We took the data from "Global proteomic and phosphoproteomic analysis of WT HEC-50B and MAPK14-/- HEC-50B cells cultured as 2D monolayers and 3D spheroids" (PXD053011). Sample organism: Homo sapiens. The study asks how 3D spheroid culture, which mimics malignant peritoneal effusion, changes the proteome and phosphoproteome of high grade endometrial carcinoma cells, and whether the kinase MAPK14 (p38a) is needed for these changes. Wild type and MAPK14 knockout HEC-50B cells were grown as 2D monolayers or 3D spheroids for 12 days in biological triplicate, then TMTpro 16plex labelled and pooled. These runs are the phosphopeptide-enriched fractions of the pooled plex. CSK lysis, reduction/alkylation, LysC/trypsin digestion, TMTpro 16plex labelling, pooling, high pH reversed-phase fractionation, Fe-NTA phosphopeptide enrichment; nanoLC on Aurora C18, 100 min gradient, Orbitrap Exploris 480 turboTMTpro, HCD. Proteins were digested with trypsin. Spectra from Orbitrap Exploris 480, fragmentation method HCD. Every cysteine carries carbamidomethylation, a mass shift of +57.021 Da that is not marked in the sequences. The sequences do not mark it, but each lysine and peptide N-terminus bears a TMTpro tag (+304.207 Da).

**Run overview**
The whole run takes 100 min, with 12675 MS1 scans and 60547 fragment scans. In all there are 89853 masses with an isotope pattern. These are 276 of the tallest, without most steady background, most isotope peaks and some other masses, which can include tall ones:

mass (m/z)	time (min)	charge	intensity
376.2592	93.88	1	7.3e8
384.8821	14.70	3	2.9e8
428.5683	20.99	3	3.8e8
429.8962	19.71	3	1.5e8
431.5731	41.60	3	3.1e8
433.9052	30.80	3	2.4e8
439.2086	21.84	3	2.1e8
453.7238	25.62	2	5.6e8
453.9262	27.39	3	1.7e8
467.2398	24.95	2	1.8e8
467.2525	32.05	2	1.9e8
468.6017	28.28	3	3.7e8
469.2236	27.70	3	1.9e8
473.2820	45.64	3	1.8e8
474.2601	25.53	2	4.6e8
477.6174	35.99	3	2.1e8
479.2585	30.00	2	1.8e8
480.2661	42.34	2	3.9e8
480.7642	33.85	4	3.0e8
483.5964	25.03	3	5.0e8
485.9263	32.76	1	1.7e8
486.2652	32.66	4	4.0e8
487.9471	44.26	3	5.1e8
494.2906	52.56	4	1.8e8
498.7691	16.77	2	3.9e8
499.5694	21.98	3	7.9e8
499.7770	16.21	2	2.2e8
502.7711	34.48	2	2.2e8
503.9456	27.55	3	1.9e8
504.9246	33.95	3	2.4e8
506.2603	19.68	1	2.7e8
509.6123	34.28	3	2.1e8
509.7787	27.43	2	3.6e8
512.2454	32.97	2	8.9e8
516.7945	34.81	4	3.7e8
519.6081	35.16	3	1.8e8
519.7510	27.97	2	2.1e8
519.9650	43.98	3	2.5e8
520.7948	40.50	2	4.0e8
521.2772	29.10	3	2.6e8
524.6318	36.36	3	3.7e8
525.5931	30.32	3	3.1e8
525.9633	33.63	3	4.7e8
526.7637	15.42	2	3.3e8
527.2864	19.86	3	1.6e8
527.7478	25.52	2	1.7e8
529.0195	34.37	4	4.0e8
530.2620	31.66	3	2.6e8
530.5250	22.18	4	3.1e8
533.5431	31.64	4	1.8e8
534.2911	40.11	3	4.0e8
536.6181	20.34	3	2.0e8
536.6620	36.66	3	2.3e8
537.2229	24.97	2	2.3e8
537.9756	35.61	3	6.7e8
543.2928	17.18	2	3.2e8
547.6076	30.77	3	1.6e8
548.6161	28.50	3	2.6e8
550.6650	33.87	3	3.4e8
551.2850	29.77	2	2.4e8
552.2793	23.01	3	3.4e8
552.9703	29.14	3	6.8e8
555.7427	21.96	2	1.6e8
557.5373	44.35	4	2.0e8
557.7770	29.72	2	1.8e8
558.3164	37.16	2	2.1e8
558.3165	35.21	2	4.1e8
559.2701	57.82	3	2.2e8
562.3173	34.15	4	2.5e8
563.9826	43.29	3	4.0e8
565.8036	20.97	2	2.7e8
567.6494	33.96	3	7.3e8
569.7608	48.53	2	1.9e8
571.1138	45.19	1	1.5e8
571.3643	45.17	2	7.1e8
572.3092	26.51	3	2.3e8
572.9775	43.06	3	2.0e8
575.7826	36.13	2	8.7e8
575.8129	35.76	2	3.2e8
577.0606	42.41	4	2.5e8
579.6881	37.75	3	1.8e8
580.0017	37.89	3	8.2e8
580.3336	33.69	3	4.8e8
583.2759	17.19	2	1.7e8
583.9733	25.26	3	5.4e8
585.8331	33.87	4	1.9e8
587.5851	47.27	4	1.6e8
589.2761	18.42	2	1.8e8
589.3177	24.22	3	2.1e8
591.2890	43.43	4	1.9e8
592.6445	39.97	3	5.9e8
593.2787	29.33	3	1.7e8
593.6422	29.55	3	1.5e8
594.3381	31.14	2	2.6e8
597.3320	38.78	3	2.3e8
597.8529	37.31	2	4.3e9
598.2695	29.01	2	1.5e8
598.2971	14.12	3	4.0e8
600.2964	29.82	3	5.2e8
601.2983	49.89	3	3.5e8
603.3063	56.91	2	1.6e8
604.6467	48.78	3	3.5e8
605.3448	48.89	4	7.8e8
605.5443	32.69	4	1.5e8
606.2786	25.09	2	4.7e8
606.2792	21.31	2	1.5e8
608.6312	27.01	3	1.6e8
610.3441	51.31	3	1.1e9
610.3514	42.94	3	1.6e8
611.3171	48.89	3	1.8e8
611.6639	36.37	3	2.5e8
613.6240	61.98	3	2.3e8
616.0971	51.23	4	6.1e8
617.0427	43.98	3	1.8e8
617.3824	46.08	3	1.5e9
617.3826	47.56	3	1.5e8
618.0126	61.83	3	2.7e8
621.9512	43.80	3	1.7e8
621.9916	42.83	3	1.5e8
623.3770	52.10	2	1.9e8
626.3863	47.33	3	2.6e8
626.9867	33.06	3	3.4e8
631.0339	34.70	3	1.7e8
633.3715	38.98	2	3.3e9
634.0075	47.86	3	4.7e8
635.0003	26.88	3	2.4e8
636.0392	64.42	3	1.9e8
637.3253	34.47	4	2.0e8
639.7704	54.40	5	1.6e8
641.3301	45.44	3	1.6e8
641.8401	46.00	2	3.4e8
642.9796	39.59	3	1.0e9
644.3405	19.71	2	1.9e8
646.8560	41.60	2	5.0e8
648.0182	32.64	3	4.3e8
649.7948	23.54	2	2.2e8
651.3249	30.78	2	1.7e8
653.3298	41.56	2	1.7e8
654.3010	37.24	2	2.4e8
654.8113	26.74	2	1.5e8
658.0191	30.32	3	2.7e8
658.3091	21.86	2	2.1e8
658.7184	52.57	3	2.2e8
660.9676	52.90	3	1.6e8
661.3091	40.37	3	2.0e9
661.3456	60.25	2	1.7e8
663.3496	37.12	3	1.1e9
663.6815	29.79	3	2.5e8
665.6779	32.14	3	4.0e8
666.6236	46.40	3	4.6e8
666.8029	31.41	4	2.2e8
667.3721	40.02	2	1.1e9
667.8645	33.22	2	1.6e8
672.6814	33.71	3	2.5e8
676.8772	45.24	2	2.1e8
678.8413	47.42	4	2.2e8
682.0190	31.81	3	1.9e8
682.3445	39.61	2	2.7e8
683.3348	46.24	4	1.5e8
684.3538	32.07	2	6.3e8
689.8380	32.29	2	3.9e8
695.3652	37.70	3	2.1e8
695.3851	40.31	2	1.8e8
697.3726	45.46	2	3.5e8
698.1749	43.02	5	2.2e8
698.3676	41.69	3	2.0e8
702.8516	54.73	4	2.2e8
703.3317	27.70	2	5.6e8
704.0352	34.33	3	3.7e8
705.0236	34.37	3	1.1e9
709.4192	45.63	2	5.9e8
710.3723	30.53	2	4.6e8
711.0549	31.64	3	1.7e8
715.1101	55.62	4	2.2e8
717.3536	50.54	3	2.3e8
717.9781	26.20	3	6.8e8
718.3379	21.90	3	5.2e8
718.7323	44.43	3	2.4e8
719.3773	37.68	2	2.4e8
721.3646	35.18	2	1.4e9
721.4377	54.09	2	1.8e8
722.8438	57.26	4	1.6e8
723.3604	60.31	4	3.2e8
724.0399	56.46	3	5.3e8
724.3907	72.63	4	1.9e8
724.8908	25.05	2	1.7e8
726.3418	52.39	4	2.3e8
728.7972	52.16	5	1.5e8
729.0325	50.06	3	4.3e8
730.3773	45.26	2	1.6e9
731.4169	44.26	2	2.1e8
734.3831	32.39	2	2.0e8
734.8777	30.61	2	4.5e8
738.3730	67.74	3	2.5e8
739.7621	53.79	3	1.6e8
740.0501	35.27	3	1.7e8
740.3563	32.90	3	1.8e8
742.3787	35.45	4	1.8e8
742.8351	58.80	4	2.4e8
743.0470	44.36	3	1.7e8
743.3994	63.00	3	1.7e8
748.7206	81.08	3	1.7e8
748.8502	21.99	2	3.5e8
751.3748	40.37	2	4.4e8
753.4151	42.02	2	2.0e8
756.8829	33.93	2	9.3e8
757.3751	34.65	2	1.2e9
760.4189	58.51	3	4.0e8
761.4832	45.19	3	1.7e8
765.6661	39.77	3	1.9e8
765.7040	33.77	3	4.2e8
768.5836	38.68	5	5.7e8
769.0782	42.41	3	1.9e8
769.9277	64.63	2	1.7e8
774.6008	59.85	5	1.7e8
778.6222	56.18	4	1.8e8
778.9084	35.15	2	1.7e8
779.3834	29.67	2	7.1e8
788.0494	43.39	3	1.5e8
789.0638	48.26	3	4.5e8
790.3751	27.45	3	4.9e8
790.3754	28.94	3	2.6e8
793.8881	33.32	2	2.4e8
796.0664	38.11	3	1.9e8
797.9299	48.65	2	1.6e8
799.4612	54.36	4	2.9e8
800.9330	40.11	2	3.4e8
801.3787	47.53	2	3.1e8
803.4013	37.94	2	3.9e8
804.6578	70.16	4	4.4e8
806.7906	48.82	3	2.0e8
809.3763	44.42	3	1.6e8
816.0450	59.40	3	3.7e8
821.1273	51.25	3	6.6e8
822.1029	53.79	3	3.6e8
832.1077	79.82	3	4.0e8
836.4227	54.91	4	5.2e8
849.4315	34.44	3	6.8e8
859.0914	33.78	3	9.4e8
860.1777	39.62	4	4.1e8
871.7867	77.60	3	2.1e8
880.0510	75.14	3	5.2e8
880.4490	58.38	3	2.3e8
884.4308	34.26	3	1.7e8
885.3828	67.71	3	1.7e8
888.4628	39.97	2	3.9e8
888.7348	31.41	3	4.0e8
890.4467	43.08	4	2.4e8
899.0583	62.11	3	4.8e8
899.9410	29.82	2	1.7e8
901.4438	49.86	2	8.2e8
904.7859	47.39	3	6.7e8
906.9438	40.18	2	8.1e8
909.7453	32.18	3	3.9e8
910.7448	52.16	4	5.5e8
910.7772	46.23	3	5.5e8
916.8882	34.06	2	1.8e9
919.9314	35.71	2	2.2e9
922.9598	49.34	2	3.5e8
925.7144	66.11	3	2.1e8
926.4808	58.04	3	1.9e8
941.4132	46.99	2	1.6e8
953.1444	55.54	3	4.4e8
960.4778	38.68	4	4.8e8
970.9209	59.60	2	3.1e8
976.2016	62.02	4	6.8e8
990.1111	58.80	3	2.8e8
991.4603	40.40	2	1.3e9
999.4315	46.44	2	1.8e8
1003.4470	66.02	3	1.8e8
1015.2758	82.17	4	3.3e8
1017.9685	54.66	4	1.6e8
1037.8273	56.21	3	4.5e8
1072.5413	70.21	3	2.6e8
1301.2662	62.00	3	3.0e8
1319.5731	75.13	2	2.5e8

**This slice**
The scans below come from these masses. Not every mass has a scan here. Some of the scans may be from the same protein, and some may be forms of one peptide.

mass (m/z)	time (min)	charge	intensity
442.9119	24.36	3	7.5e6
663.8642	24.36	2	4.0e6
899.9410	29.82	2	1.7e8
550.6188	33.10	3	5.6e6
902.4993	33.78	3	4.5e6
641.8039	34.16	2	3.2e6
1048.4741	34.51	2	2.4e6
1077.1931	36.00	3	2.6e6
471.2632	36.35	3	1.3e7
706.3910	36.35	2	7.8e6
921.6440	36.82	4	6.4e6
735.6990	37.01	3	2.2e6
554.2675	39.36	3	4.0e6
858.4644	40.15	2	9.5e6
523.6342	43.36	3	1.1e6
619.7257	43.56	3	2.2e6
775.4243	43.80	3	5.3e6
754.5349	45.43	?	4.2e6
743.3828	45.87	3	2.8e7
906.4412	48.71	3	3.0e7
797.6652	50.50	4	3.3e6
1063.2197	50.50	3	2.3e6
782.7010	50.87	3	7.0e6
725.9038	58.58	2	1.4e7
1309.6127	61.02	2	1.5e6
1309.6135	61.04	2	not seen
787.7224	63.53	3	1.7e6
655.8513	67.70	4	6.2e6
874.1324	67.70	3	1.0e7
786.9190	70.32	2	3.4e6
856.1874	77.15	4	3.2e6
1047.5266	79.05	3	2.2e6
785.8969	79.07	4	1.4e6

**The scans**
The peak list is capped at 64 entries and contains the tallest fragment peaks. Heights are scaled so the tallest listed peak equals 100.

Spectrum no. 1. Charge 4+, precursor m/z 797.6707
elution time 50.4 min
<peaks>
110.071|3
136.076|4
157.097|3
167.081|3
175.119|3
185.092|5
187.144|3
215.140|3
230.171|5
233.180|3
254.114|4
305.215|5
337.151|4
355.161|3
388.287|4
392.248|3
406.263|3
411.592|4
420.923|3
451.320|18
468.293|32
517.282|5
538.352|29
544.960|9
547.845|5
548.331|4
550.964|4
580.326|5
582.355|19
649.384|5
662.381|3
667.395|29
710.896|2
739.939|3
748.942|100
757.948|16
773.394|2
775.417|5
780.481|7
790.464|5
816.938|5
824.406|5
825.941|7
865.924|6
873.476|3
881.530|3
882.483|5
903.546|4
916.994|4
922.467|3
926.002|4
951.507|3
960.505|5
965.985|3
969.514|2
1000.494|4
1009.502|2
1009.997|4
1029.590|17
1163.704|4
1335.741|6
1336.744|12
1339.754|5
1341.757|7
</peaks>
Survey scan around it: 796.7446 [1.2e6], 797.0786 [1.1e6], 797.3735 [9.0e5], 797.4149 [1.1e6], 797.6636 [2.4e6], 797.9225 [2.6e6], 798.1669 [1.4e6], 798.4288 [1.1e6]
Likeliest peptide: TAANKS[Phospho]PCETISSPSSTLESK (probable)
Labelled peaks:
| m/z | ion |
|---|---|
| 305.215 | tag ion |
| 406.263 | b1 |
| 451.320 | y1 |
| 538.352 | y2 |
| 547.845 | b5^2+ |
| 548.331 | b3 |
| 582.355 | b6-H3PO4^2+ |
| 649.384 | y3-H2O |
| 662.381 | b4 |
| 667.395 | y3 |
| 710.896 | b8-H3PO4^2+ |
| 775.417 | b9-H3PO4^2+ |
| 780.481 | y4 |
| 824.406 | b9^2+ |
| 825.941 | b10-H3PO4^2+ |
| 865.924 | b10-H2O^2+ |
| 881.530 | y5 |
| 882.483 | b11-H3PO4^2+ |
| 922.467 | b11-H2O^2+ |
| 926.002 | b12-H3PO4^2+ |
| 965.985 | b12-H2O^2+ |
| 969.514 | b13-H3PO4^2+ |
| 1009.502 | b13-H2O^2+ |
| 1009.997 | b13-NH3^2+ |
| 1163.704 | b6-H3PO4 |

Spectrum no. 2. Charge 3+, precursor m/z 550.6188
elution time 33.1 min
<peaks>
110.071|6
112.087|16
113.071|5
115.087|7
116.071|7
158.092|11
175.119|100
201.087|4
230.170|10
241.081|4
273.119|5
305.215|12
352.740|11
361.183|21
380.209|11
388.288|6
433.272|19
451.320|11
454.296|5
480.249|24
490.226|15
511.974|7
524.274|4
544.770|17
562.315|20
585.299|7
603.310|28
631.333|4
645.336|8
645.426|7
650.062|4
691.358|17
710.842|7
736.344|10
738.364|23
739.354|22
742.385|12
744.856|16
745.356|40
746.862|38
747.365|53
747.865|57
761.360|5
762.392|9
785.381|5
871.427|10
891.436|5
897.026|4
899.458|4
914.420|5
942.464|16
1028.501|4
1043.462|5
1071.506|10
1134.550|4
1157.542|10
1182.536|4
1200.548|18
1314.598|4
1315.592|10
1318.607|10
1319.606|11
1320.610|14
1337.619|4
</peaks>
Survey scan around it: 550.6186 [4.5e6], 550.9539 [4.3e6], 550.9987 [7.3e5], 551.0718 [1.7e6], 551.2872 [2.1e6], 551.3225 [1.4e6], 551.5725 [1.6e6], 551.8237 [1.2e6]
Likeliest peptide: QEEAERLEADR (confident)
Labelled peaks:
| m/z | ion |
|---|---|
| 112.087 | R-NH3 immonium |
| 158.092 | y1-NH3 |
| 175.119 | y1 |
| 201.087 | internal EA |
| 273.119 | y2-NH3 |
| 305.215 | tag ion |
| 361.183 | y3 |
| 380.209 | y6^2+ |
| 433.272 | b1 |
| 480.249 | y8^2+ |
| 490.226 | y4 |
| 524.274 | b6^2+ |
| 544.770 | y9^2+ |
| 562.315 | b2 |
| 585.299 | y5-H2O |
| 603.310 | y5 |
| 645.336 | b8^2+ |
| 691.358 | b3 |
| 738.364 | b10^2+ |
| 742.385 | y6-NH3 |
| 762.392 | b4 |
| 871.427 | y7-NH3 |
| 891.436 | b5 |
| 942.464 | y8-NH3 |
| 1071.506 | y9-NH3 |
| 1200.548 | y10-NH3 |

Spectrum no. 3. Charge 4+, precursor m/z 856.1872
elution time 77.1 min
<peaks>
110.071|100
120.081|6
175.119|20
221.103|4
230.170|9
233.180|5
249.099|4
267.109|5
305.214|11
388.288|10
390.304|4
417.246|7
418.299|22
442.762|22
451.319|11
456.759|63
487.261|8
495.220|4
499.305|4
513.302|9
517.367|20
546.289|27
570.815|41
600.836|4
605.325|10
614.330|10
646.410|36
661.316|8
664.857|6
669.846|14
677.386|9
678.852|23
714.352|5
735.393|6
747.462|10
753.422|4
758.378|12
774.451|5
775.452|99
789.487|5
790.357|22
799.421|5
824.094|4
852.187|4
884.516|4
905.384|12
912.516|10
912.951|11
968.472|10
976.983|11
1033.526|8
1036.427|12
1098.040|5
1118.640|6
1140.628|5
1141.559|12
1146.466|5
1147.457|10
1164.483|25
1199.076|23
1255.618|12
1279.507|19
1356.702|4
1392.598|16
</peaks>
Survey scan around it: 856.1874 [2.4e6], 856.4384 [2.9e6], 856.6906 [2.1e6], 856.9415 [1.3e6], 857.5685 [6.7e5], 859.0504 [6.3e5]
Likeliest peptide: LVEEHLDSEIQKLDQMDEDELER (confident)
Labelled peaks:
| m/z | ion |
|---|---|
| 110.071 | H immonium |
| 175.119 | y1 |
| 249.099 | internal EH-H2O |
| 267.109 | internal EH |
| 305.214 | tag ion |
| 390.304 | a1 |
| 417.246 | y3 |
| 418.299 | b1 |
| 456.759 | b5^2+ |
| 495.220 | internal VEEH |
| 513.302 | b6^2+ |
| 517.367 | b2 |
| 546.289 | y4 |
| 570.815 | b7^2+ |
| 605.325 | b8-H2O^2+ |
| 614.330 | b8^2+ |
| 646.410 | b3 |
| 661.316 | y5 |
| 669.846 | b9-H2O^2+ |
| 677.386 | b12^3+ |
| 678.852 | b9^2+ |
| 735.393 | b10^2+ |
| 747.462 | a4 |
| 753.422 | b14^3+ |
| 775.452 | b4 |
| 790.357 | y6 |
| 799.421 | b11^2+ |
| 884.516 | a5 |
| 905.384 | y7 |
| 912.516 | b5 |
| 912.951 | y12^2+ |
| 968.472 | y13-NH3^2+ |
| 976.983 | y13^2+ |
| 1033.526 | y14^2+ |
| 1036.427 | y8 |
| 1098.040 | y15^2+ |
| 1140.628 | b7 |
| 1141.559 | y16^2+ |
| 1146.466 | y9-H2O |
| 1147.457 | y9-NH3 |
| 1164.483 | y9 |
| 1199.076 | y17^2+ |
| 1255.618 | y18^2+ |
| 1279.507 | y10 |
| 1356.702 | b9 |
| 1392.598 | y11 |

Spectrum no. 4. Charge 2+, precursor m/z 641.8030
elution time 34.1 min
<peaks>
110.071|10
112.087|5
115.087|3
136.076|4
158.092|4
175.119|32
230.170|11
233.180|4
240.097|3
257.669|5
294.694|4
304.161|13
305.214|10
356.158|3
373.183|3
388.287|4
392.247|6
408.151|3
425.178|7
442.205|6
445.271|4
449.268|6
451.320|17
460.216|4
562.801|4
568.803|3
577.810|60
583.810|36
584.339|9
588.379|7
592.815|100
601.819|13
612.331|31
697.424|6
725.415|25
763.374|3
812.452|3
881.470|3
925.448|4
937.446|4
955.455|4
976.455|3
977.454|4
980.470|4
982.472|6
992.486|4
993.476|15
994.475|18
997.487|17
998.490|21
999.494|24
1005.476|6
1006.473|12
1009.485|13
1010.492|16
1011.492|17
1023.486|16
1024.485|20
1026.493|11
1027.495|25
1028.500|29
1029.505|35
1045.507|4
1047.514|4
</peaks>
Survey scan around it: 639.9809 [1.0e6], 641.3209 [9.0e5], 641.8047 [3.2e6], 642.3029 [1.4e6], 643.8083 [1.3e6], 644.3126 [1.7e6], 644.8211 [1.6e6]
Likeliest peptide: SGYLSS[Phospho]ER (confident)
Labelled peaks:
| m/z | ion |
|---|---|
| 112.087 | R-NH3 immonium |
| 136.076 | Y immonium |
| 158.092 | y1-NH3 |
| 175.119 | y1 |
| 304.161 | y2 |
| 305.214 | tag ion |
| 373.183 | y3-H3PO4 |
| 392.247 | b1 |
| 449.268 | b2 |
| 460.216 | y4-H3PO4 |
| 584.339 | a3 |
| 592.815 | precursor-H3PO4^2+ |
| 612.331 | b3 |
| 697.424 | a4 |
| 725.415 | b4 |
| 812.452 | b5 |
| 881.470 | b6-H3PO4 |

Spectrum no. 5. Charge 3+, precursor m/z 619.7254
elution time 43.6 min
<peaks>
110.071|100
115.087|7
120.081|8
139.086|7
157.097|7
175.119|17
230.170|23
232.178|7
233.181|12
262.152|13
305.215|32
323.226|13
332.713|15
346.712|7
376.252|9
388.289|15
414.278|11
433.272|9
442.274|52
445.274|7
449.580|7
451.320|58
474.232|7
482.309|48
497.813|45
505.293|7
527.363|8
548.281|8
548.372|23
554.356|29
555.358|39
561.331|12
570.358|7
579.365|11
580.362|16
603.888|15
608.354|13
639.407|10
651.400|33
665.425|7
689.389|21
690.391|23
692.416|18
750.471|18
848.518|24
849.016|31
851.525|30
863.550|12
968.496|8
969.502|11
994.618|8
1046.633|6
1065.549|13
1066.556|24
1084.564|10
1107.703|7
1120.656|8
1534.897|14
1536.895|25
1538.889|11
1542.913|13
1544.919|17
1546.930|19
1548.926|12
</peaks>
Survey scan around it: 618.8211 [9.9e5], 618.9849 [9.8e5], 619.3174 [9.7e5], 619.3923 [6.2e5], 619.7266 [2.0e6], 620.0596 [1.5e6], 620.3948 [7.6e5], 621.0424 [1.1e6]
Likeliest peptide: KQEIVAEK (confident)
Labelled peaks:
| m/z | ion |
|---|---|
| 305.215 | tag ion |
| 451.320 | y1 |
| 497.813 | b3^2+ |
| 554.356 | b4^2+ |
| 580.362 | y2 |
| 603.888 | b5^2+ |
| 639.407 | b6^2+ |
| 651.400 | y3 |
| 750.471 | y4 |
| 863.550 | y5 |
| 994.618 | b3 |
| 1107.703 | b4 |
| 1120.656 | y7 |

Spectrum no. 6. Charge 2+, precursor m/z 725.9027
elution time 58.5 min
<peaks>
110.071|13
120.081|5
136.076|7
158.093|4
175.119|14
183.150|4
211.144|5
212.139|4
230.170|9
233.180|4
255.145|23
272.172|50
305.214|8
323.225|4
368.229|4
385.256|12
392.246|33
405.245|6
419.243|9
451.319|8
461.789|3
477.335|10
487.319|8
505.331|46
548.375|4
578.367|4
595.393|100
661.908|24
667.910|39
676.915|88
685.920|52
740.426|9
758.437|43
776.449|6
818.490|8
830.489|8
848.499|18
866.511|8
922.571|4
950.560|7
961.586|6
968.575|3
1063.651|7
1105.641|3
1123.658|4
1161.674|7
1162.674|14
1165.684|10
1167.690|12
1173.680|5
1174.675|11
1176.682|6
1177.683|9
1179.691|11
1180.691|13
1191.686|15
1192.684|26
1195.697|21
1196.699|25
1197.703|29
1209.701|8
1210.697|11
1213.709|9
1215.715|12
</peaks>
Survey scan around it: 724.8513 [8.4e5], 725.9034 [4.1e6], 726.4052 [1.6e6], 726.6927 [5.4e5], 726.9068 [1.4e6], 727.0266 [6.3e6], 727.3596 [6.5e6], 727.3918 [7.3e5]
Likeliest peptide: SLPSS[Phospho]PLLPR (probable) / SLPS[Phospho]SPLLPR (unlikely)
The site of the modification is ambiguous.
Labelled peaks (top candidate):
| m/z | ion |
|---|---|
| 158.093 | y1-NH3 |
| 175.119 | y1 |
| 183.150 | internal LP-CO |
| 211.144 | internal LP |
| 255.145 | y2-NH3 |
| 272.172 | y2 |
| 305.214 | tag ion |
| 368.229 | y3-NH3 |
| 385.256 | y3 |
| 392.246 | b1 |
| 477.335 | a2 |
| 487.319 | b2-H2O |
| 505.331 | b2 |
| 578.367 | y5-NH3 |
| 595.393 | y5 |
| 676.915 | precursor-H3PO4^2+ |
| 758.437 | b5-H3PO4 |
| 848.499 | y8-H3PO4 |
| 961.586 | y9-H3PO4 |
| 968.575 | b7-H3PO4 |

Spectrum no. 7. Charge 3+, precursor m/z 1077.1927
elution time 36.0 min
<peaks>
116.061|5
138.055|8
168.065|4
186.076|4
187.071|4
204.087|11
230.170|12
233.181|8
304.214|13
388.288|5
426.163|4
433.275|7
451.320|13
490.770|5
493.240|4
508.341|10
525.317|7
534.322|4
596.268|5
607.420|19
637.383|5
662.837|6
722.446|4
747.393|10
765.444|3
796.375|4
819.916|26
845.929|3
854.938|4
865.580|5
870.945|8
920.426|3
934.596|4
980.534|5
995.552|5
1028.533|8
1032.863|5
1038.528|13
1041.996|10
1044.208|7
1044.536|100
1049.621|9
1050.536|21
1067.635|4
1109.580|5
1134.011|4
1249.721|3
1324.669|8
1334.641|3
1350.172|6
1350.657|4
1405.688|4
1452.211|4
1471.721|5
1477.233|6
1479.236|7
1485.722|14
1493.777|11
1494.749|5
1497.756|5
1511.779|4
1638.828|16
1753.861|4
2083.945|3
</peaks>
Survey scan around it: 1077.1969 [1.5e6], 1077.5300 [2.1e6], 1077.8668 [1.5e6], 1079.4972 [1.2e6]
Likeliest peptide: no reliable match

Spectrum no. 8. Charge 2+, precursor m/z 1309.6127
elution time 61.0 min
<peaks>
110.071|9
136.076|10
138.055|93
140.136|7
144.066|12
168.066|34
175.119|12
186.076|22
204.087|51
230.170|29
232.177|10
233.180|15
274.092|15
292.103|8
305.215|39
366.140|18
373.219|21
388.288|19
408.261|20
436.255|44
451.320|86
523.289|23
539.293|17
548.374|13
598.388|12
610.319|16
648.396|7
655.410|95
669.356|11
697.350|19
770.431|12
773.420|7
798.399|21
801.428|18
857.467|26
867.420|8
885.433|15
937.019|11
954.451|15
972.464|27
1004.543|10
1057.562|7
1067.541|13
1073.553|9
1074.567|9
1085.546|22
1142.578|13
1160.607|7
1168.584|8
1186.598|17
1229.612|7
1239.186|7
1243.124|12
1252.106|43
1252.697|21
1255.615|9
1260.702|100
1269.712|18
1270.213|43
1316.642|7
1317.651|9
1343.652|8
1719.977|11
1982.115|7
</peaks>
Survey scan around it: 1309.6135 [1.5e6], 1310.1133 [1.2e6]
Likeliest peptide: MSSSTSSLTSSSS[Phospho]FSDGFK (likely) / MSSSTSSLTSSS[Phospho]SFSDGFK (unlikely) / MSSSTSSLTSS[Phospho]SSFSDGFK (unlikely)
The site of the modification is ambiguous.
Labelled peaks (top candidate):
| m/z | ion |
|---|---|
| 305.215 | tag ion |
| 408.261 | a1 |
| 436.255 | b1 |
| 451.320 | y1 |
| 523.289 | b2 |
| 598.388 | y2 |
| 610.319 | b3 |
| 655.410 | y3 |
| 669.356 | a4 |
| 697.350 | b4 |
| 770.431 | y4 |
| 798.399 | b5 |
| 857.467 | y5 |
| 867.420 | b6-H2O |
| 885.433 | b6 |
| 954.451 | b7-H2O |
| 972.464 | b7 |
| 1004.543 | y6 |
| 1067.541 | b8-H2O |
| 1073.553 | y7-H3PO4 |
| 1085.546 | b8 |
| 1168.584 | b9-H2O |
| 1186.598 | b9 |
| 1255.615 | b10-H2O |

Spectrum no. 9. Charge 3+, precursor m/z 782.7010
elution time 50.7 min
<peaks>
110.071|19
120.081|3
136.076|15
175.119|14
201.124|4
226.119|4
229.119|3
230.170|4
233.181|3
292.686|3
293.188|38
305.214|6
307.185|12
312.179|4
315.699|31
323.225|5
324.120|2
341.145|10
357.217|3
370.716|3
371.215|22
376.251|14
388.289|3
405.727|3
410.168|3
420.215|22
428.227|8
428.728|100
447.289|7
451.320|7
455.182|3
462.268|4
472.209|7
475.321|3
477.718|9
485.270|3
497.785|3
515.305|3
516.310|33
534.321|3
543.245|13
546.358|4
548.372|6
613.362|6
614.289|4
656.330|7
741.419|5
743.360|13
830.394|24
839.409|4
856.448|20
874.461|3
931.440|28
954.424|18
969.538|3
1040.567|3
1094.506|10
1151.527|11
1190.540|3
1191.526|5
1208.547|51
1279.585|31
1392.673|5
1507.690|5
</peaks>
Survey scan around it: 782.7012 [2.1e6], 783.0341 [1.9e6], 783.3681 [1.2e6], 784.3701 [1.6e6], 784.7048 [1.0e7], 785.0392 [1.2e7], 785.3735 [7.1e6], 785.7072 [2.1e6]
Likeliest peptide: AAS[Phospho]PQDLAGGYTSSLACHR (confident)
Labelled peaks:
| m/z | ion |
|---|---|
| 110.071 | H immonium |
| 136.076 | Y immonium |
| 175.119 | y1 |
| 201.124 | internal SL |
| 226.119 | internal PQ |
| 229.119 | internal DL |
| 305.214 | tag ion |
| 312.179 | y2 |
| 341.145 | internal PQD |
| 376.251 | b1 |
| 447.289 | b2 |
| 455.182 | y3-NH3 |
| 472.209 | y3 |
| 516.310 | b3-H3PO4 |
| 543.245 | y4 |
| 613.362 | b4-H3PO4 |
| 614.289 | b3 |
| 656.330 | y5 |
| 741.419 | b5-H3PO4 |
| 743.360 | y6 |
| 830.394 | y7 |
| 856.448 | b6-H3PO4 |
| 931.440 | y8 |
| 954.424 | b6 |
| 969.538 | b7-H3PO4 |
| 1040.567 | b8-H3PO4 |
| 1094.506 | y9 |
| 1151.527 | y10 |
| 1190.540 | y11-H2O |
| 1191.526 | y11-NH3 |
| 1208.547 | y11 |
| 1279.585 | y12 |
| 1392.673 | y13 |
| 1507.690 | y14 |

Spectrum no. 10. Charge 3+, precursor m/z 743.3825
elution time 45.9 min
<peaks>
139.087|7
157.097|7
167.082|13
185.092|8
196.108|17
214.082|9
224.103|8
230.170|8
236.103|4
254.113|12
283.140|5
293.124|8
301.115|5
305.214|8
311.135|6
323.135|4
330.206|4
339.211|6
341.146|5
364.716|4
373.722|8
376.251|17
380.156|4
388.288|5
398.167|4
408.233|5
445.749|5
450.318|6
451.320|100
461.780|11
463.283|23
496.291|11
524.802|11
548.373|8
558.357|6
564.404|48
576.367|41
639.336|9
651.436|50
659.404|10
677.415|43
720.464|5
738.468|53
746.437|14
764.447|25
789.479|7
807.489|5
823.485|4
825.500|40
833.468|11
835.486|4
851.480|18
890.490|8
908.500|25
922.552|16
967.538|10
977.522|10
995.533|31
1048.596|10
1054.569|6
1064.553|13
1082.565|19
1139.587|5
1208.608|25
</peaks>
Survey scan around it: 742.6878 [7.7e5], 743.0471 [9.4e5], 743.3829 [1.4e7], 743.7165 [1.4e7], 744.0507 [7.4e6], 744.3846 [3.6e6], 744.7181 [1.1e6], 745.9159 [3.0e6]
Likeliest peptide: ASLTSSGSSGS[Phospho]PSSSIK (confident)
Labelled peaks:
| m/z | ion |
|---|---|
| 157.097 | internal PS-CO |
| 167.082 | internal PS-H2O |
| 185.092 | internal PS |
| 305.214 | tag ion |
| 376.251 | b1 |
| 451.320 | y1 |
| 461.780 | y6^2+ |
| 463.283 | b2 |
| 496.291 | y7-H3PO4^2+ |
| 524.802 | y8-H3PO4^2+ |
| 548.373 | a3 |
| 558.357 | b3-H2O |
| 564.404 | y2 |
| 576.367 | b3 |
| 651.436 | y3 |
| 659.404 | b4-H2O |
| 677.415 | b4 |
| 720.464 | y4-H2O |
| 738.468 | y4 |
| 746.437 | b5-H2O |
| 764.447 | b5 |
| 807.489 | y5-H2O |
| 823.485 | a6 |
| 825.500 | y5 |
| 833.468 | b6-H2O |
| 851.480 | b6 |
| 890.490 | b7-H2O |
| 908.500 | b7 |
| 922.552 | y6 |
| 967.538 | a8 |
| 977.522 | b8-H2O |
| 995.533 | b8 |
| 1048.596 | y8-H3PO4 |
| 1054.569 | a9 |
| 1064.553 | b9-H2O |
| 1082.565 | b9 |
| 1139.587 | b10 |
| 1208.608 | b11-H3PO4 |

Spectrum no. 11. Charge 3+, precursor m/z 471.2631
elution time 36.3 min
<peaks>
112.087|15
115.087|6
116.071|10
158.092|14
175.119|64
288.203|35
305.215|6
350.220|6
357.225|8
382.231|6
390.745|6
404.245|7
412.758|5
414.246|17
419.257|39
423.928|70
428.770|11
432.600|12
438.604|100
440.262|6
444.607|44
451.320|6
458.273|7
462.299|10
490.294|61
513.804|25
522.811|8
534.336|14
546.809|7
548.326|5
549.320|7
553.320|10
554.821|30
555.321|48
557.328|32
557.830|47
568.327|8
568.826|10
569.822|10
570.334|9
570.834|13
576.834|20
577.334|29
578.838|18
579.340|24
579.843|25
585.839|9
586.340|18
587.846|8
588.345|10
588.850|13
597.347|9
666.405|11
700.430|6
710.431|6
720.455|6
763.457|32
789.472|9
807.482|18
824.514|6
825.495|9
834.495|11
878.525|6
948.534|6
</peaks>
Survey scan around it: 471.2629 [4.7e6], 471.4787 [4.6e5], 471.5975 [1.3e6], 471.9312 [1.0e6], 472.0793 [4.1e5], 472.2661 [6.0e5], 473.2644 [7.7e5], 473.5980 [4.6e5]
Likeliest peptide: NAPLRTS[Phospho]IR (probable) / NAPLRT[Phospho]SIR (unlikely)
The site of the modification is ambiguous.
Labelled peaks (top candidate):
| m/z | ion |
|---|---|
| 112.087 | R-NH3 immonium |
| 158.092 | y1-NH3 |
| 175.119 | y1 |
| 288.203 | y2 |
| 305.215 | tag ion |
| 357.225 | y3-H3PO4 |
| 412.758 | y7-H3PO4^2+ |
| 419.257 | b1 |
| 428.770 | b5^2+ |
| 438.604 | precursor-H3PO4^3+ |
| 458.273 | y4-H3PO4 |
| 462.299 | a2 |
| 490.294 | b2 |
| 513.804 | b7-H3PO4^2+ |
| 700.430 | b4 |
| 824.514 | y7-H3PO4 |

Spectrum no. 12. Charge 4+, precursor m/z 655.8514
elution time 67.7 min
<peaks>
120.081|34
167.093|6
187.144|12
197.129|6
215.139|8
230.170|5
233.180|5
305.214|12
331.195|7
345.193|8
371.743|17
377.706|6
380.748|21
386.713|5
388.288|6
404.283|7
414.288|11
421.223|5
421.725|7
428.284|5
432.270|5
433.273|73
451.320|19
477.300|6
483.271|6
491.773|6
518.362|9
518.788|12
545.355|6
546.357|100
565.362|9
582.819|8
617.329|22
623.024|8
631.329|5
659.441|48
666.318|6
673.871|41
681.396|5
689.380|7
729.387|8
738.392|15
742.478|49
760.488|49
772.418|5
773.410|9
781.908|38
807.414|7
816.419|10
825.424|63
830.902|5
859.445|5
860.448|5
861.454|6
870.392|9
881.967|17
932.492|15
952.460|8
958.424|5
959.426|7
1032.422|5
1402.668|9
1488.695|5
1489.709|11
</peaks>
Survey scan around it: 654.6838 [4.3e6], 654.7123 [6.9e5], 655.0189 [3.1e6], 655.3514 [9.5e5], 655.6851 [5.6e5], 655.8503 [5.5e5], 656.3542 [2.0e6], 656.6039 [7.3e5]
Likeliest peptide: QLLTLSSELS[Phospho]QARDENK (confident)
Labelled peaks:
| m/z | ion |
|---|---|
| 187.144 | internal LT-CO |
| 197.129 | internal LT-H2O |
| 215.139 | internal LT |
| 305.214 | tag ion |
| 433.273 | b1 |
| 451.320 | y1 |
| 483.271 | y5^2+ |
| 518.362 | a2 |
| 518.788 | y6^2+ |
| 546.357 | b2 |
| 565.362 | y2 |
| 582.819 | y7^2+ |
| 617.329 | y8-H3PO4^2+ |
| 659.441 | b3 |
| 666.318 | y8^2+ |
| 673.871 | y9-H3PO4^2+ |
| 738.392 | y10-H3PO4^2+ |
| 742.478 | b4-H2O |
| 760.488 | b4 |
| 781.908 | y11-H3PO4^2+ |
| 825.424 | y12-H3PO4^2+ |
| 830.902 | y11^2+ |
| 881.967 | y13-H3PO4^2+ |
| 932.492 | y14-H3PO4^2+ |

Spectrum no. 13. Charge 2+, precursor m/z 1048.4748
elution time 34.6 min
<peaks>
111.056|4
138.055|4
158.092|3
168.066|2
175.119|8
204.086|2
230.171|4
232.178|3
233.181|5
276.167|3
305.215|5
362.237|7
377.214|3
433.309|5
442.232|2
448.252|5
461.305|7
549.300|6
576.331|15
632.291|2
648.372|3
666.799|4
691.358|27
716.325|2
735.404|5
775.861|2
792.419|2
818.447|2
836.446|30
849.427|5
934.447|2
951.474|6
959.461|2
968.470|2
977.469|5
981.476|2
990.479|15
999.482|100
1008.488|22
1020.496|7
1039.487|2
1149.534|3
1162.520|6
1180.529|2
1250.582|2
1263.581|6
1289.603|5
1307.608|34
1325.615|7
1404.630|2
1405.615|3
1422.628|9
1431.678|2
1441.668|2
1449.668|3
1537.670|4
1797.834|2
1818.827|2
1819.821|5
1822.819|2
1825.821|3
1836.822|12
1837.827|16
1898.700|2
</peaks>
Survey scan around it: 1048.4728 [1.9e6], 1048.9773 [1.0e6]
Likeliest peptide: GVDDGTES[Phospho]DTSVTATTR (confident)
Labelled peaks:
| m/z | ion |
|---|---|
| 158.092 | y1-NH3 |
| 175.119 | y1 |
| 276.167 | y2 |
| 305.215 | tag ion |
| 362.237 | b1 |
| 377.214 | y3 |
| 433.309 | a2 |
| 448.252 | y4 |
| 461.305 | b2 |
| 549.300 | y5 |
| 576.331 | b3 |
| 648.372 | y6 |
| 691.358 | b4 |
| 735.404 | y7 |
| 836.446 | y8 |
| 849.427 | b6 |
| 934.447 | y9-NH3 |
| 951.474 | y9 |
| 999.482 | precursor-H3PO4^2+ |
| 1020.496 | y10-H3PO4 |
| 1149.534 | y11-H3PO4 |
| 1162.520 | b9-H3PO4 |
| 1250.582 | y12-H3PO4 |
| 1307.608 | y13-H3PO4 |
| 1422.628 | y14-H3PO4 |
| 1449.668 | b12-H3PO4 |
| 1537.670 | y15-H3PO4 |

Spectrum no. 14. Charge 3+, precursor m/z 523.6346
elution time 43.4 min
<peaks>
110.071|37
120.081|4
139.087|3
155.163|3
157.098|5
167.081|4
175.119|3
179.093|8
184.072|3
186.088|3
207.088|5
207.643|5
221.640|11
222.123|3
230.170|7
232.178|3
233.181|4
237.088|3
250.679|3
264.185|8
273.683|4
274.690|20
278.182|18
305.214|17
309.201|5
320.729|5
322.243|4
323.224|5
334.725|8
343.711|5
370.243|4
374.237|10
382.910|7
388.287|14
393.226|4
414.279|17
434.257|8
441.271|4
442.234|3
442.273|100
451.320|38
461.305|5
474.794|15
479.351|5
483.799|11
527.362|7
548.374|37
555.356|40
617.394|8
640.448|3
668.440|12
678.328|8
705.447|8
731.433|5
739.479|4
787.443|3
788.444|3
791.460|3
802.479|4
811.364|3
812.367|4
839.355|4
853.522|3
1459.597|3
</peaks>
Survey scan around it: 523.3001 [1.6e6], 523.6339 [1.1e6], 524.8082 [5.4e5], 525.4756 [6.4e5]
Likeliest peptide: HLLANS[Phospho]PK via the M+1 peak (confident)
Labelled peaks:
| m/z | ion |
|---|---|
| 110.071 | H immonium |
| 186.088 | internal AN |
| 221.640 | b1^2+ |
| 274.690 | y2^2+ |
| 278.182 | b2^2+ |
| 305.214 | tag ion |
| 309.201 | y3-H3PO4^2+ |
| 334.725 | b3^2+ |
| 370.243 | b4^2+ |
| 414.279 | a1 |
| 442.273 | b1 |
| 451.320 | y1 |
| 527.362 | a2 |
| 548.374 | y2 |
| 555.356 | b2 |
| 617.394 | y3-H3PO4 |
| 640.448 | a3 |
| 668.440 | b3 |
| 731.433 | y4-H3PO4 |
| 739.479 | b4 |
| 802.479 | y5-H3PO4 |
| 853.522 | b5 |

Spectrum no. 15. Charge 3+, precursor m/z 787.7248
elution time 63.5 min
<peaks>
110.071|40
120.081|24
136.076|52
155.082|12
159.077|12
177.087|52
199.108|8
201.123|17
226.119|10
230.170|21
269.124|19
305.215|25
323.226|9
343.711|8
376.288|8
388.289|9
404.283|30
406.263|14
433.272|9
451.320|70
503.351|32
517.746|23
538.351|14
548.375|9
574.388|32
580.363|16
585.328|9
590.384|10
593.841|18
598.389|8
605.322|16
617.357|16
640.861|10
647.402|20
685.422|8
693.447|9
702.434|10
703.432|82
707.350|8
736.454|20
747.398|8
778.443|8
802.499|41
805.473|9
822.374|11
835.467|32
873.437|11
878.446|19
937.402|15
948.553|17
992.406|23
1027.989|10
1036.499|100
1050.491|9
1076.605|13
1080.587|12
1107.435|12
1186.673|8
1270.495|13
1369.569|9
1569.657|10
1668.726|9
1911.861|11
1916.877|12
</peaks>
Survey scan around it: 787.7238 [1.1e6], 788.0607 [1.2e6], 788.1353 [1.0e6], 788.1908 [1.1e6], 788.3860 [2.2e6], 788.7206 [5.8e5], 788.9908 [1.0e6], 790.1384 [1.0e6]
Likeliest peptide: VVAEVYDQERFDNSDLSA (confident)
Labelled peaks:
| m/z | ion |
|---|---|
| 120.081 | F immonium |
| 136.076 | Y immonium |
| 159.077 | y2-H2O |
| 177.087 | y2 |
| 201.123 | internal LS |
| 305.215 | tag ion |
| 376.288 | a1 |
| 404.283 | b1 |
| 503.351 | b2 |
| 574.388 | b3 |
| 685.422 | b4-H2O |
| 703.432 | b4 |
| 747.398 | b10^2+ |
| 802.499 | b5 |
| 878.446 | b12^2+ |
| 1027.989 | b15-NH3^2+ |
| 1036.499 | b15^2+ |
| 1080.587 | b7 |

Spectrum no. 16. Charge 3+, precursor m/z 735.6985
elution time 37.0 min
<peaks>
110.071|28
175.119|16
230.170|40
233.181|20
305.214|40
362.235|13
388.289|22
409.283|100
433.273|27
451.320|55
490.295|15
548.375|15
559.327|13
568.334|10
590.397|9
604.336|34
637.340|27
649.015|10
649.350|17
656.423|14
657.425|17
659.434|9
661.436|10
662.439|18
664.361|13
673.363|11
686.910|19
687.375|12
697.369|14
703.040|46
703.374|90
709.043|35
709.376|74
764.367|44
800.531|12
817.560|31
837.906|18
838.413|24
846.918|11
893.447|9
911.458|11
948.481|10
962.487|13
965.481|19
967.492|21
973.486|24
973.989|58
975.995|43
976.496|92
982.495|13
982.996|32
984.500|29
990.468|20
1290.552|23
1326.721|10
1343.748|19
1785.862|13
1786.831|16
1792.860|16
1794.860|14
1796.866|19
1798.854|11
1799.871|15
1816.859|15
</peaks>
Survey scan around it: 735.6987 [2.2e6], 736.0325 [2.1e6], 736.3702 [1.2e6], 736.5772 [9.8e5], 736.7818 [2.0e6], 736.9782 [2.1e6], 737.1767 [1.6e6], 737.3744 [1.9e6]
Likeliest peptide: GAGNCPECGT[Phospho]PLRK (confident)
Labelled peaks:
| m/z | ion |
|---|---|
| 305.214 | tag ion |
| 362.235 | b1 |
| 409.283 | y4^2+ |
| 433.273 | b2 |
| 451.320 | y1 |
| 490.295 | b3 |
| 559.327 | y7-H3PO4^2+ |
| 590.397 | y2-NH3 |
| 604.336 | b4 |
| 703.040 | precursor-H3PO4^3+ |
| 703.374 | precursor-H3PO4^3+ isotope |
| 764.367 | b5 |
| 800.531 | y4-NH3 |
| 817.560 | y4 |
| 990.468 | b7 |
| 1290.552 | b10-H3PO4 |
| 1343.748 | y9-H3PO4 |

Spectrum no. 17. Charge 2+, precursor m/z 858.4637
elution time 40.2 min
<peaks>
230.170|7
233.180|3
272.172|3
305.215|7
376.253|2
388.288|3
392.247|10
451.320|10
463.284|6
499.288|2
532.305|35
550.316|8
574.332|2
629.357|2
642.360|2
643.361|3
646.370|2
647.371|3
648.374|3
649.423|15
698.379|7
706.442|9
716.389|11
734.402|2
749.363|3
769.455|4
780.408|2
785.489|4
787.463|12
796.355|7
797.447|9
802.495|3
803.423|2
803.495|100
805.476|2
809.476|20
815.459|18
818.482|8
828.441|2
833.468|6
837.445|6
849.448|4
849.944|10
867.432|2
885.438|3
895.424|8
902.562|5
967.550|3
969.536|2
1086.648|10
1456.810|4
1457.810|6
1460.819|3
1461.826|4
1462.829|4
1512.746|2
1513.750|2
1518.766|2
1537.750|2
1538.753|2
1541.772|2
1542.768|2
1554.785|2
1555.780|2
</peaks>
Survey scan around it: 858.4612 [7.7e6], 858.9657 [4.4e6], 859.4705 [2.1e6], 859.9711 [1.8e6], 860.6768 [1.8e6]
Likeliest peptide: SAS[Phospho]PSVPGPTK (probable)
Labelled peaks:
| m/z | ion |
|---|---|
| 305.215 | tag ion |
| 392.247 | b1 |
| 451.320 | y1 |
| 463.284 | b2 |
| 532.305 | b3-H3PO4 |
| 629.357 | b4-H3PO4 |
| 649.423 | y3 |
| 706.442 | y4 |
| 716.389 | b5-H3PO4 |
| 785.489 | y5-H2O |
| 796.355 | b5-H2O |
| 803.495 | y5 |
| 809.476 | precursor-H3PO4^2+ |
| 815.459 | b6-H3PO4 |
| 849.944 | precursor-NH3^2+ |
| 895.424 | b6-H2O |
| 902.562 | y6 |
| 969.536 | b8-H3PO4 |
| 1086.648 | y8 |

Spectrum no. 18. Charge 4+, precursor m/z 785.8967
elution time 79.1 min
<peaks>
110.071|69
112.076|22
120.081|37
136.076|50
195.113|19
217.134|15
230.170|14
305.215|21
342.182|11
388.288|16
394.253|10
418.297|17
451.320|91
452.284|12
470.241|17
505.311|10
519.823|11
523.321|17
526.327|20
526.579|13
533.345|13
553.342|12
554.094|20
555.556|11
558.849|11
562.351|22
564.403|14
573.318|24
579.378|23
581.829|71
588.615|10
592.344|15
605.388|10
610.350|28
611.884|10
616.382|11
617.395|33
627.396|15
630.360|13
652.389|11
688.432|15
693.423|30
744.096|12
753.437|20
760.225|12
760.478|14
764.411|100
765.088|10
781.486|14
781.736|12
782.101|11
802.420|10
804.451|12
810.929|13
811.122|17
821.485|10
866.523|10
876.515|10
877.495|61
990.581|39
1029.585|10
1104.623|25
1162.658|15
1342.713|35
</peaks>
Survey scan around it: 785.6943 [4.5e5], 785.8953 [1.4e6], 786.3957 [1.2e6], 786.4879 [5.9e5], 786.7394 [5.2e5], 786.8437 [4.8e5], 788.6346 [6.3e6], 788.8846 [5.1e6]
Likeliest peptide: LGSSDILNYS[Phospho]GNLMEPPFQNQK (probable) / LGSSDILNY[Phospho]SGNLMEPPFQNQK (unlikely)
The site of the modification is ambiguous.
Labelled peaks (top candidate):
| m/z | ion |
|---|---|
| 120.081 | F immonium |
| 136.076 | Y immonium |
| 195.113 | internal PP |
| 305.215 | tag ion |
| 342.182 | internal PPF |
| 418.297 | b1 |
| 451.320 | y1 |
| 470.241 | internal PPFQ |
| 562.351 | b3 |
| 573.318 | y7-NH3^2+ |
| 579.378 | y2 |
| 581.829 | y7^2+ |
| 693.423 | y3 |
| 764.411 | b5 |
| 804.451 | y4-NH3 |
| 821.485 | y4 |
| 877.495 | b6 |
| 990.581 | b7 |
| 1104.623 | b8 |
| 1162.658 | y7 |

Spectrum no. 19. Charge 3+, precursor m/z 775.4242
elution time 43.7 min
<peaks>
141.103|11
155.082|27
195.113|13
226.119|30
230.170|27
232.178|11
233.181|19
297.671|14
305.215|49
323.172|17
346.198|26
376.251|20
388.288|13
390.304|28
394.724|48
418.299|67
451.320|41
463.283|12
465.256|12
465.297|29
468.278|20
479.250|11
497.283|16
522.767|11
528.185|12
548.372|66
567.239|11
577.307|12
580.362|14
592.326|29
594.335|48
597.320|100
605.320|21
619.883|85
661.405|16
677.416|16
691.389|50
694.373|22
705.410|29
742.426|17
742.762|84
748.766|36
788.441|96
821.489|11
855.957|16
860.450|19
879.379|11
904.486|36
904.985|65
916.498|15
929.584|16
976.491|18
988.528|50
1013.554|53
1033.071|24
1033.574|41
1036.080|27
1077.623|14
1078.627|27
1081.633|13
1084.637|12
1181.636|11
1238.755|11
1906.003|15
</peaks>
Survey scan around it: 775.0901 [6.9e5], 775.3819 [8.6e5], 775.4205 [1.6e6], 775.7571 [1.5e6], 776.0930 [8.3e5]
Likeliest peptide: ASELAET[Phospho]PKEEK (confident)
Labelled peaks:
| m/z | ion |
|---|---|
| 305.215 | tag ion |
| 346.198 | y3-H2O^2+ |
| 376.251 | b1 |
| 451.320 | y1 |
| 463.283 | b2 |
| 580.362 | y2 |
| 592.326 | b3 |
| 619.883 | y5^2+ |
| 661.405 | y6-H3PO4^2+ |
| 677.416 | a4 |
| 691.389 | y3-H2O |
| 705.410 | b4 |
| 742.762 | precursor-H3PO4^3+ |
| 788.441 | internal PKEE |
| 988.528 | b7-H3PO4 |
| 1238.755 | y5 |

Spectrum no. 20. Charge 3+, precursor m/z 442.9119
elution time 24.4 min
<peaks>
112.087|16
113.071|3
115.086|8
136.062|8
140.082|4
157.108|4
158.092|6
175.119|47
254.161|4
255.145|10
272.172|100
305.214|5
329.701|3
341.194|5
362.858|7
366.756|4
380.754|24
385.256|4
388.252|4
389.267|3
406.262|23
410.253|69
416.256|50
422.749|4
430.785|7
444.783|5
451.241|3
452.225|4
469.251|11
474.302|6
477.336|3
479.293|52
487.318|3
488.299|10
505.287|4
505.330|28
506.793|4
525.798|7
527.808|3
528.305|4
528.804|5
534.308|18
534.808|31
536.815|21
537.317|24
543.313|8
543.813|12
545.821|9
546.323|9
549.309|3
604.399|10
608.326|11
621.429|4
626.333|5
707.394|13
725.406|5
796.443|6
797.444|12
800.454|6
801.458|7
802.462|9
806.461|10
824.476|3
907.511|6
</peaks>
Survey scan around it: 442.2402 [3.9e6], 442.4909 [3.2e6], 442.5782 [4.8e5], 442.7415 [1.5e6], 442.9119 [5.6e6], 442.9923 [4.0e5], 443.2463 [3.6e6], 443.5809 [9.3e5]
Likeliest peptide: TVVRQS[Phospho]PR (confident)
Labelled peaks:
| m/z | ion |
|---|---|
| 112.087 | R-NH3 immonium |
| 157.108 | y1-H2O |
| 158.092 | y1-NH3 |
| 175.119 | y1 |
| 254.161 | y2-H2O |
| 255.145 | y2-NH3 |
| 272.172 | y2 |
| 305.214 | tag ion |
| 341.194 | y3-H3PO4 |
| 380.754 | b4^2+ |
| 406.262 | b1 |
| 410.253 | precursor-H3PO4^3+ |
| 444.783 | b5^2+ |
| 469.251 | y4-H3PO4 |
| 477.336 | a2 |
| 479.293 | b6-H3PO4^2+ |
| 487.318 | b2-H2O |
| 505.330 | b2 |
| 604.399 | b3 |

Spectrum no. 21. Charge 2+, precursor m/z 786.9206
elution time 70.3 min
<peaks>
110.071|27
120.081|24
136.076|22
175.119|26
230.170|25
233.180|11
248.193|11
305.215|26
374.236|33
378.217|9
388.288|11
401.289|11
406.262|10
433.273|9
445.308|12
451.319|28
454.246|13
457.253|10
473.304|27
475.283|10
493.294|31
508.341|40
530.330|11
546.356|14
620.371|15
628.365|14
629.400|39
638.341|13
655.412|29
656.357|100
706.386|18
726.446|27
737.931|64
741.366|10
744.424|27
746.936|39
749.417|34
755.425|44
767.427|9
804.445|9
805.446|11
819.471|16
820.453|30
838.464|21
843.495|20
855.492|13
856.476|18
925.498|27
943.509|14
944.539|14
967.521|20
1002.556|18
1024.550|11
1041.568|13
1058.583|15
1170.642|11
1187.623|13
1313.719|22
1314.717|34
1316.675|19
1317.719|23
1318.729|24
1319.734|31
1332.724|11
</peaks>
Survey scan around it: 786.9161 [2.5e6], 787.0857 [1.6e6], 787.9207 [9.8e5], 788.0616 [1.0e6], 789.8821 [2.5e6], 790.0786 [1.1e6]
Likeliest peptide: S[Phospho]VFEAFGK (confident)
Labelled peaks:
| m/z | ion |
|---|---|
| 120.081 | F immonium |
| 305.215 | tag ion |
| 451.319 | y1 |
| 473.304 | b2-H3PO4 |
| 508.341 | y2 |
| 620.371 | b3-H3PO4 |
| 655.412 | y3 |
| 726.446 | y4 |
| 737.931 | precursor-H3PO4^2+ |
| 749.417 | b4-H3PO4 |
| 820.453 | b5-H3PO4 |
| 838.464 | y5-NH3 |
| 855.492 | y5 |
| 967.521 | b6-H3PO4 |
| 1002.556 | y6 |
| 1024.550 | b7-H3PO4 |

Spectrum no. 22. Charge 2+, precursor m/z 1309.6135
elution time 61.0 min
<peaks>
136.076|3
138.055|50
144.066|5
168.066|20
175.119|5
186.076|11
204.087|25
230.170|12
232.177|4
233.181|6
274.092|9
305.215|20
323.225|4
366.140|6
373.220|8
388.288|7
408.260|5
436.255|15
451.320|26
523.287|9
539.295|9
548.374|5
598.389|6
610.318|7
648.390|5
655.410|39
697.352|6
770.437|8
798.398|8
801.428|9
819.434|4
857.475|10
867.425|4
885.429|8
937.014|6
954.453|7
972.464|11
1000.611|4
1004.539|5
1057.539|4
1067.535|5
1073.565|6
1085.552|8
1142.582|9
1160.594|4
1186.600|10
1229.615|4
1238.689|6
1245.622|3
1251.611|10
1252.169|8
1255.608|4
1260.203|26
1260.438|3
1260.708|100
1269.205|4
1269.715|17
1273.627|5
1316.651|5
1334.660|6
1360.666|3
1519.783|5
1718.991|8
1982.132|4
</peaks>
Likeliest peptide: MSSSTSSLTSSSS[Phospho]FSDGFK (probable) / MSSSTSSLTSSS[Phospho]SFSDGFK (unlikely)
The site of the modification is ambiguous.
Labelled peaks (top candidate):
| m/z | ion |
|---|---|
| 305.215 | tag ion |
| 408.260 | a1 |
| 436.255 | b1 |
| 451.320 | y1 |
| 523.287 | b2 |
| 598.389 | y2 |
| 610.318 | b3 |
| 655.410 | y3 |
| 697.352 | b4 |
| 770.437 | y4 |
| 798.398 | b5 |
| 857.475 | y5 |
| 867.425 | b6-H2O |
| 885.429 | b6 |
| 954.453 | b7-H2O |
| 972.464 | b7 |
| 1004.539 | y6 |
| 1067.535 | b8-H2O |
| 1073.565 | y7-H3PO4 |
| 1085.552 | b8 |
| 1160.594 | y8-H3PO4 |
| 1186.600 | b9 |
| 1255.608 | b10-H2O |
| 1273.627 | b10 |
| 1334.660 | y10-H3PO4 |
| 1360.666 | b11 |

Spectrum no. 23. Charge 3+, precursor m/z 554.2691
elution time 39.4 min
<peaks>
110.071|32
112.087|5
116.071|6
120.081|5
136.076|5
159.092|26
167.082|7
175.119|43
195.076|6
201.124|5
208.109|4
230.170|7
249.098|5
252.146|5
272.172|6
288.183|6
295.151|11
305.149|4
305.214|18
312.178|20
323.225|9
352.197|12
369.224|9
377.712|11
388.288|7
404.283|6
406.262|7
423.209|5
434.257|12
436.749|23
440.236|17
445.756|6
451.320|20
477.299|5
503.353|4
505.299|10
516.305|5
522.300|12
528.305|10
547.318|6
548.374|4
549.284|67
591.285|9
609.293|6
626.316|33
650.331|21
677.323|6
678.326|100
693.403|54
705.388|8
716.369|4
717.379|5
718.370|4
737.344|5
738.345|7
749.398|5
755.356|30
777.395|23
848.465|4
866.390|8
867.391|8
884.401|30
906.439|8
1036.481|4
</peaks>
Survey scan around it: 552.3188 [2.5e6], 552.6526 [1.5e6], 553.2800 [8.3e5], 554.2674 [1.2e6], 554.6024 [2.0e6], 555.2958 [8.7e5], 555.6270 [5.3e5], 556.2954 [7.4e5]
Likeliest peptide: EDEVEEWQHR (confident)
Labelled peaks:
| m/z | ion |
|---|---|
| 110.071 | H immonium |
| 112.087 | R-NH3 immonium |
| 159.092 | W immonium |
| 175.119 | y1 |
| 295.151 | y2-NH3 |
| 305.149 | y4-NH3^2+ |
| 305.214 | tag ion |
| 312.178 | y2 |
| 406.262 | a1 |
| 423.209 | y3-NH3 |
| 434.257 | b1 |
| 440.236 | y3 |
| 549.284 | b2 |
| 609.293 | y4-NH3 |
| 626.316 | y4 |
| 650.331 | a3 |
| 678.326 | b3 |
| 737.344 | y5-H2O |
| 749.398 | a4 |
| 755.356 | y5 |
| 777.395 | b4 |
| 866.390 | y6-H2O |
| 867.391 | y6-H2O isotope |
| 884.401 | y6 |
| 906.439 | b5 |

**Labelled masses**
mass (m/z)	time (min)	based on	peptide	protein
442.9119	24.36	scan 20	TVVRQS[Phospho]PR	KMT2A
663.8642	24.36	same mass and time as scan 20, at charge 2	TVVRQS[Phospho]PR	KMT2A
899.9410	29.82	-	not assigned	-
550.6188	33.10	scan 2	QEEAERLEADR	EZR
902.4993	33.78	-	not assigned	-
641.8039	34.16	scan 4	SGYLSS[Phospho]ER	EZR
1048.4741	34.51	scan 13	GVDDGTES[Phospho]DTSVTATTR	KMT2A
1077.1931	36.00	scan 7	not assigned	-
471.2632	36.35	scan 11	NAPLRTS[Phospho]IR (site uncertain)	TANC1
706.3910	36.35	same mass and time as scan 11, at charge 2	NAPLRTS[Phospho]IR (site uncertain)	TANC1
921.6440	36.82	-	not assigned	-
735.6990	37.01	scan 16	GAGNCPECGT[Phospho]PLRK	MNAT1
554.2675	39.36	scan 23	EDEVEEWQHR	EZR
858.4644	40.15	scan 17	SAS[Phospho]PSVPGPTK	KMT2A
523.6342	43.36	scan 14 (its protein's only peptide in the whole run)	HLLANS[Phospho]PK via the M+1 peak	DROSHA (rests on one peptide)
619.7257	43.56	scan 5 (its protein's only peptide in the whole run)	KQEIVAEK	CORO1C (rests on one peptide)
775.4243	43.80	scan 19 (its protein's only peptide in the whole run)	ASELAET[Phospho]PKEEK	TUT1 (rests on one peptide)
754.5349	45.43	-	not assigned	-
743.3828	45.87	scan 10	ASLTSSGSSGS[Phospho]PSSSIK	TANC1
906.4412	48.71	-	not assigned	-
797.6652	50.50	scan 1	TAANKS[Phospho]PCETISSPSSTLESK	TANC1
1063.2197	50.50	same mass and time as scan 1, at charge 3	TAANKS[Phospho]PCETISSPSSTLESK	TANC1
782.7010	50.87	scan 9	AAS[Phospho]PQDLAGGYTSSLACHR	MNAT1
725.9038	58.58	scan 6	SLPSS[Phospho]PLLPR (site uncertain)	TANC1
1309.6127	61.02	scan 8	MSSSTSSLTSSSS[Phospho]FSDGFK (site uncertain)	TANC1
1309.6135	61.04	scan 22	MSSSTSSLTSSSS[Phospho]FSDGFK (site uncertain)	TANC1
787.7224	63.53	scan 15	VVAEVYDQERFDNSDLSA	PUF60
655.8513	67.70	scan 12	QLLTLSSELS[Phospho]QARDENK	EZR
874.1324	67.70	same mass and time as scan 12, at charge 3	QLLTLSSELS[Phospho]QARDENK	EZR
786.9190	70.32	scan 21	S[Phospho]VFEAFGK	PUF60
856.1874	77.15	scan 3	LVEEHLDSEIQKLDQMDEDELER	TXNDC9
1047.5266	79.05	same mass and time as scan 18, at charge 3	LGSSDILNYS[Phospho]GNLMEPPFQNQK (site uncertain)	TXNDC9
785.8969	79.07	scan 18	LGSSDILNYS[Phospho]GNLMEPPFQNQK (site uncertain)	TXNDC9

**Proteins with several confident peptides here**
- Scans 1, 6, 8, 10, 11 and 22: 5 peptides of Protein TANC1 (TANC1, Q9C0D5). These scans cover residues 63-72, 202-222, 333-341 and 1658-1693 of its 1861 residues.
- Scans 2, 4, 12 and 23: 4 peptides of Ezrin (EZR, P15311). These scans cover residues 144-151, 383-393, 439-448 and 530-546 of its 586 residues.
- Scans 3 and 18: 2 peptides of Thioredoxin domain-containing protein 9 (TXNDC9, O14530). These scans cover residues 24-46 and 179-200 of its 226 residues.
- Scans 9 and 16: 2 peptides of CDK-activating kinase assembly factor MAT1 (MNAT1, P51948). These scans cover residues 42-55 and 277-295 of its 309 residues.
- Scans 13, 17 and 20: 3 peptides of Histone-lysine N-methyltransferase 2A (KMT2A, Q03164). These scans cover residues 346-353, 2719-2735 and 3525-3535 of its 3969 residues.
- Scans 15 and 21: 2 peptides of Poly(U)-binding-splicing factor PUF60 (PUF60, Q9UHX1). These scans cover residues 244-251 and 542-559 of its 559 residues.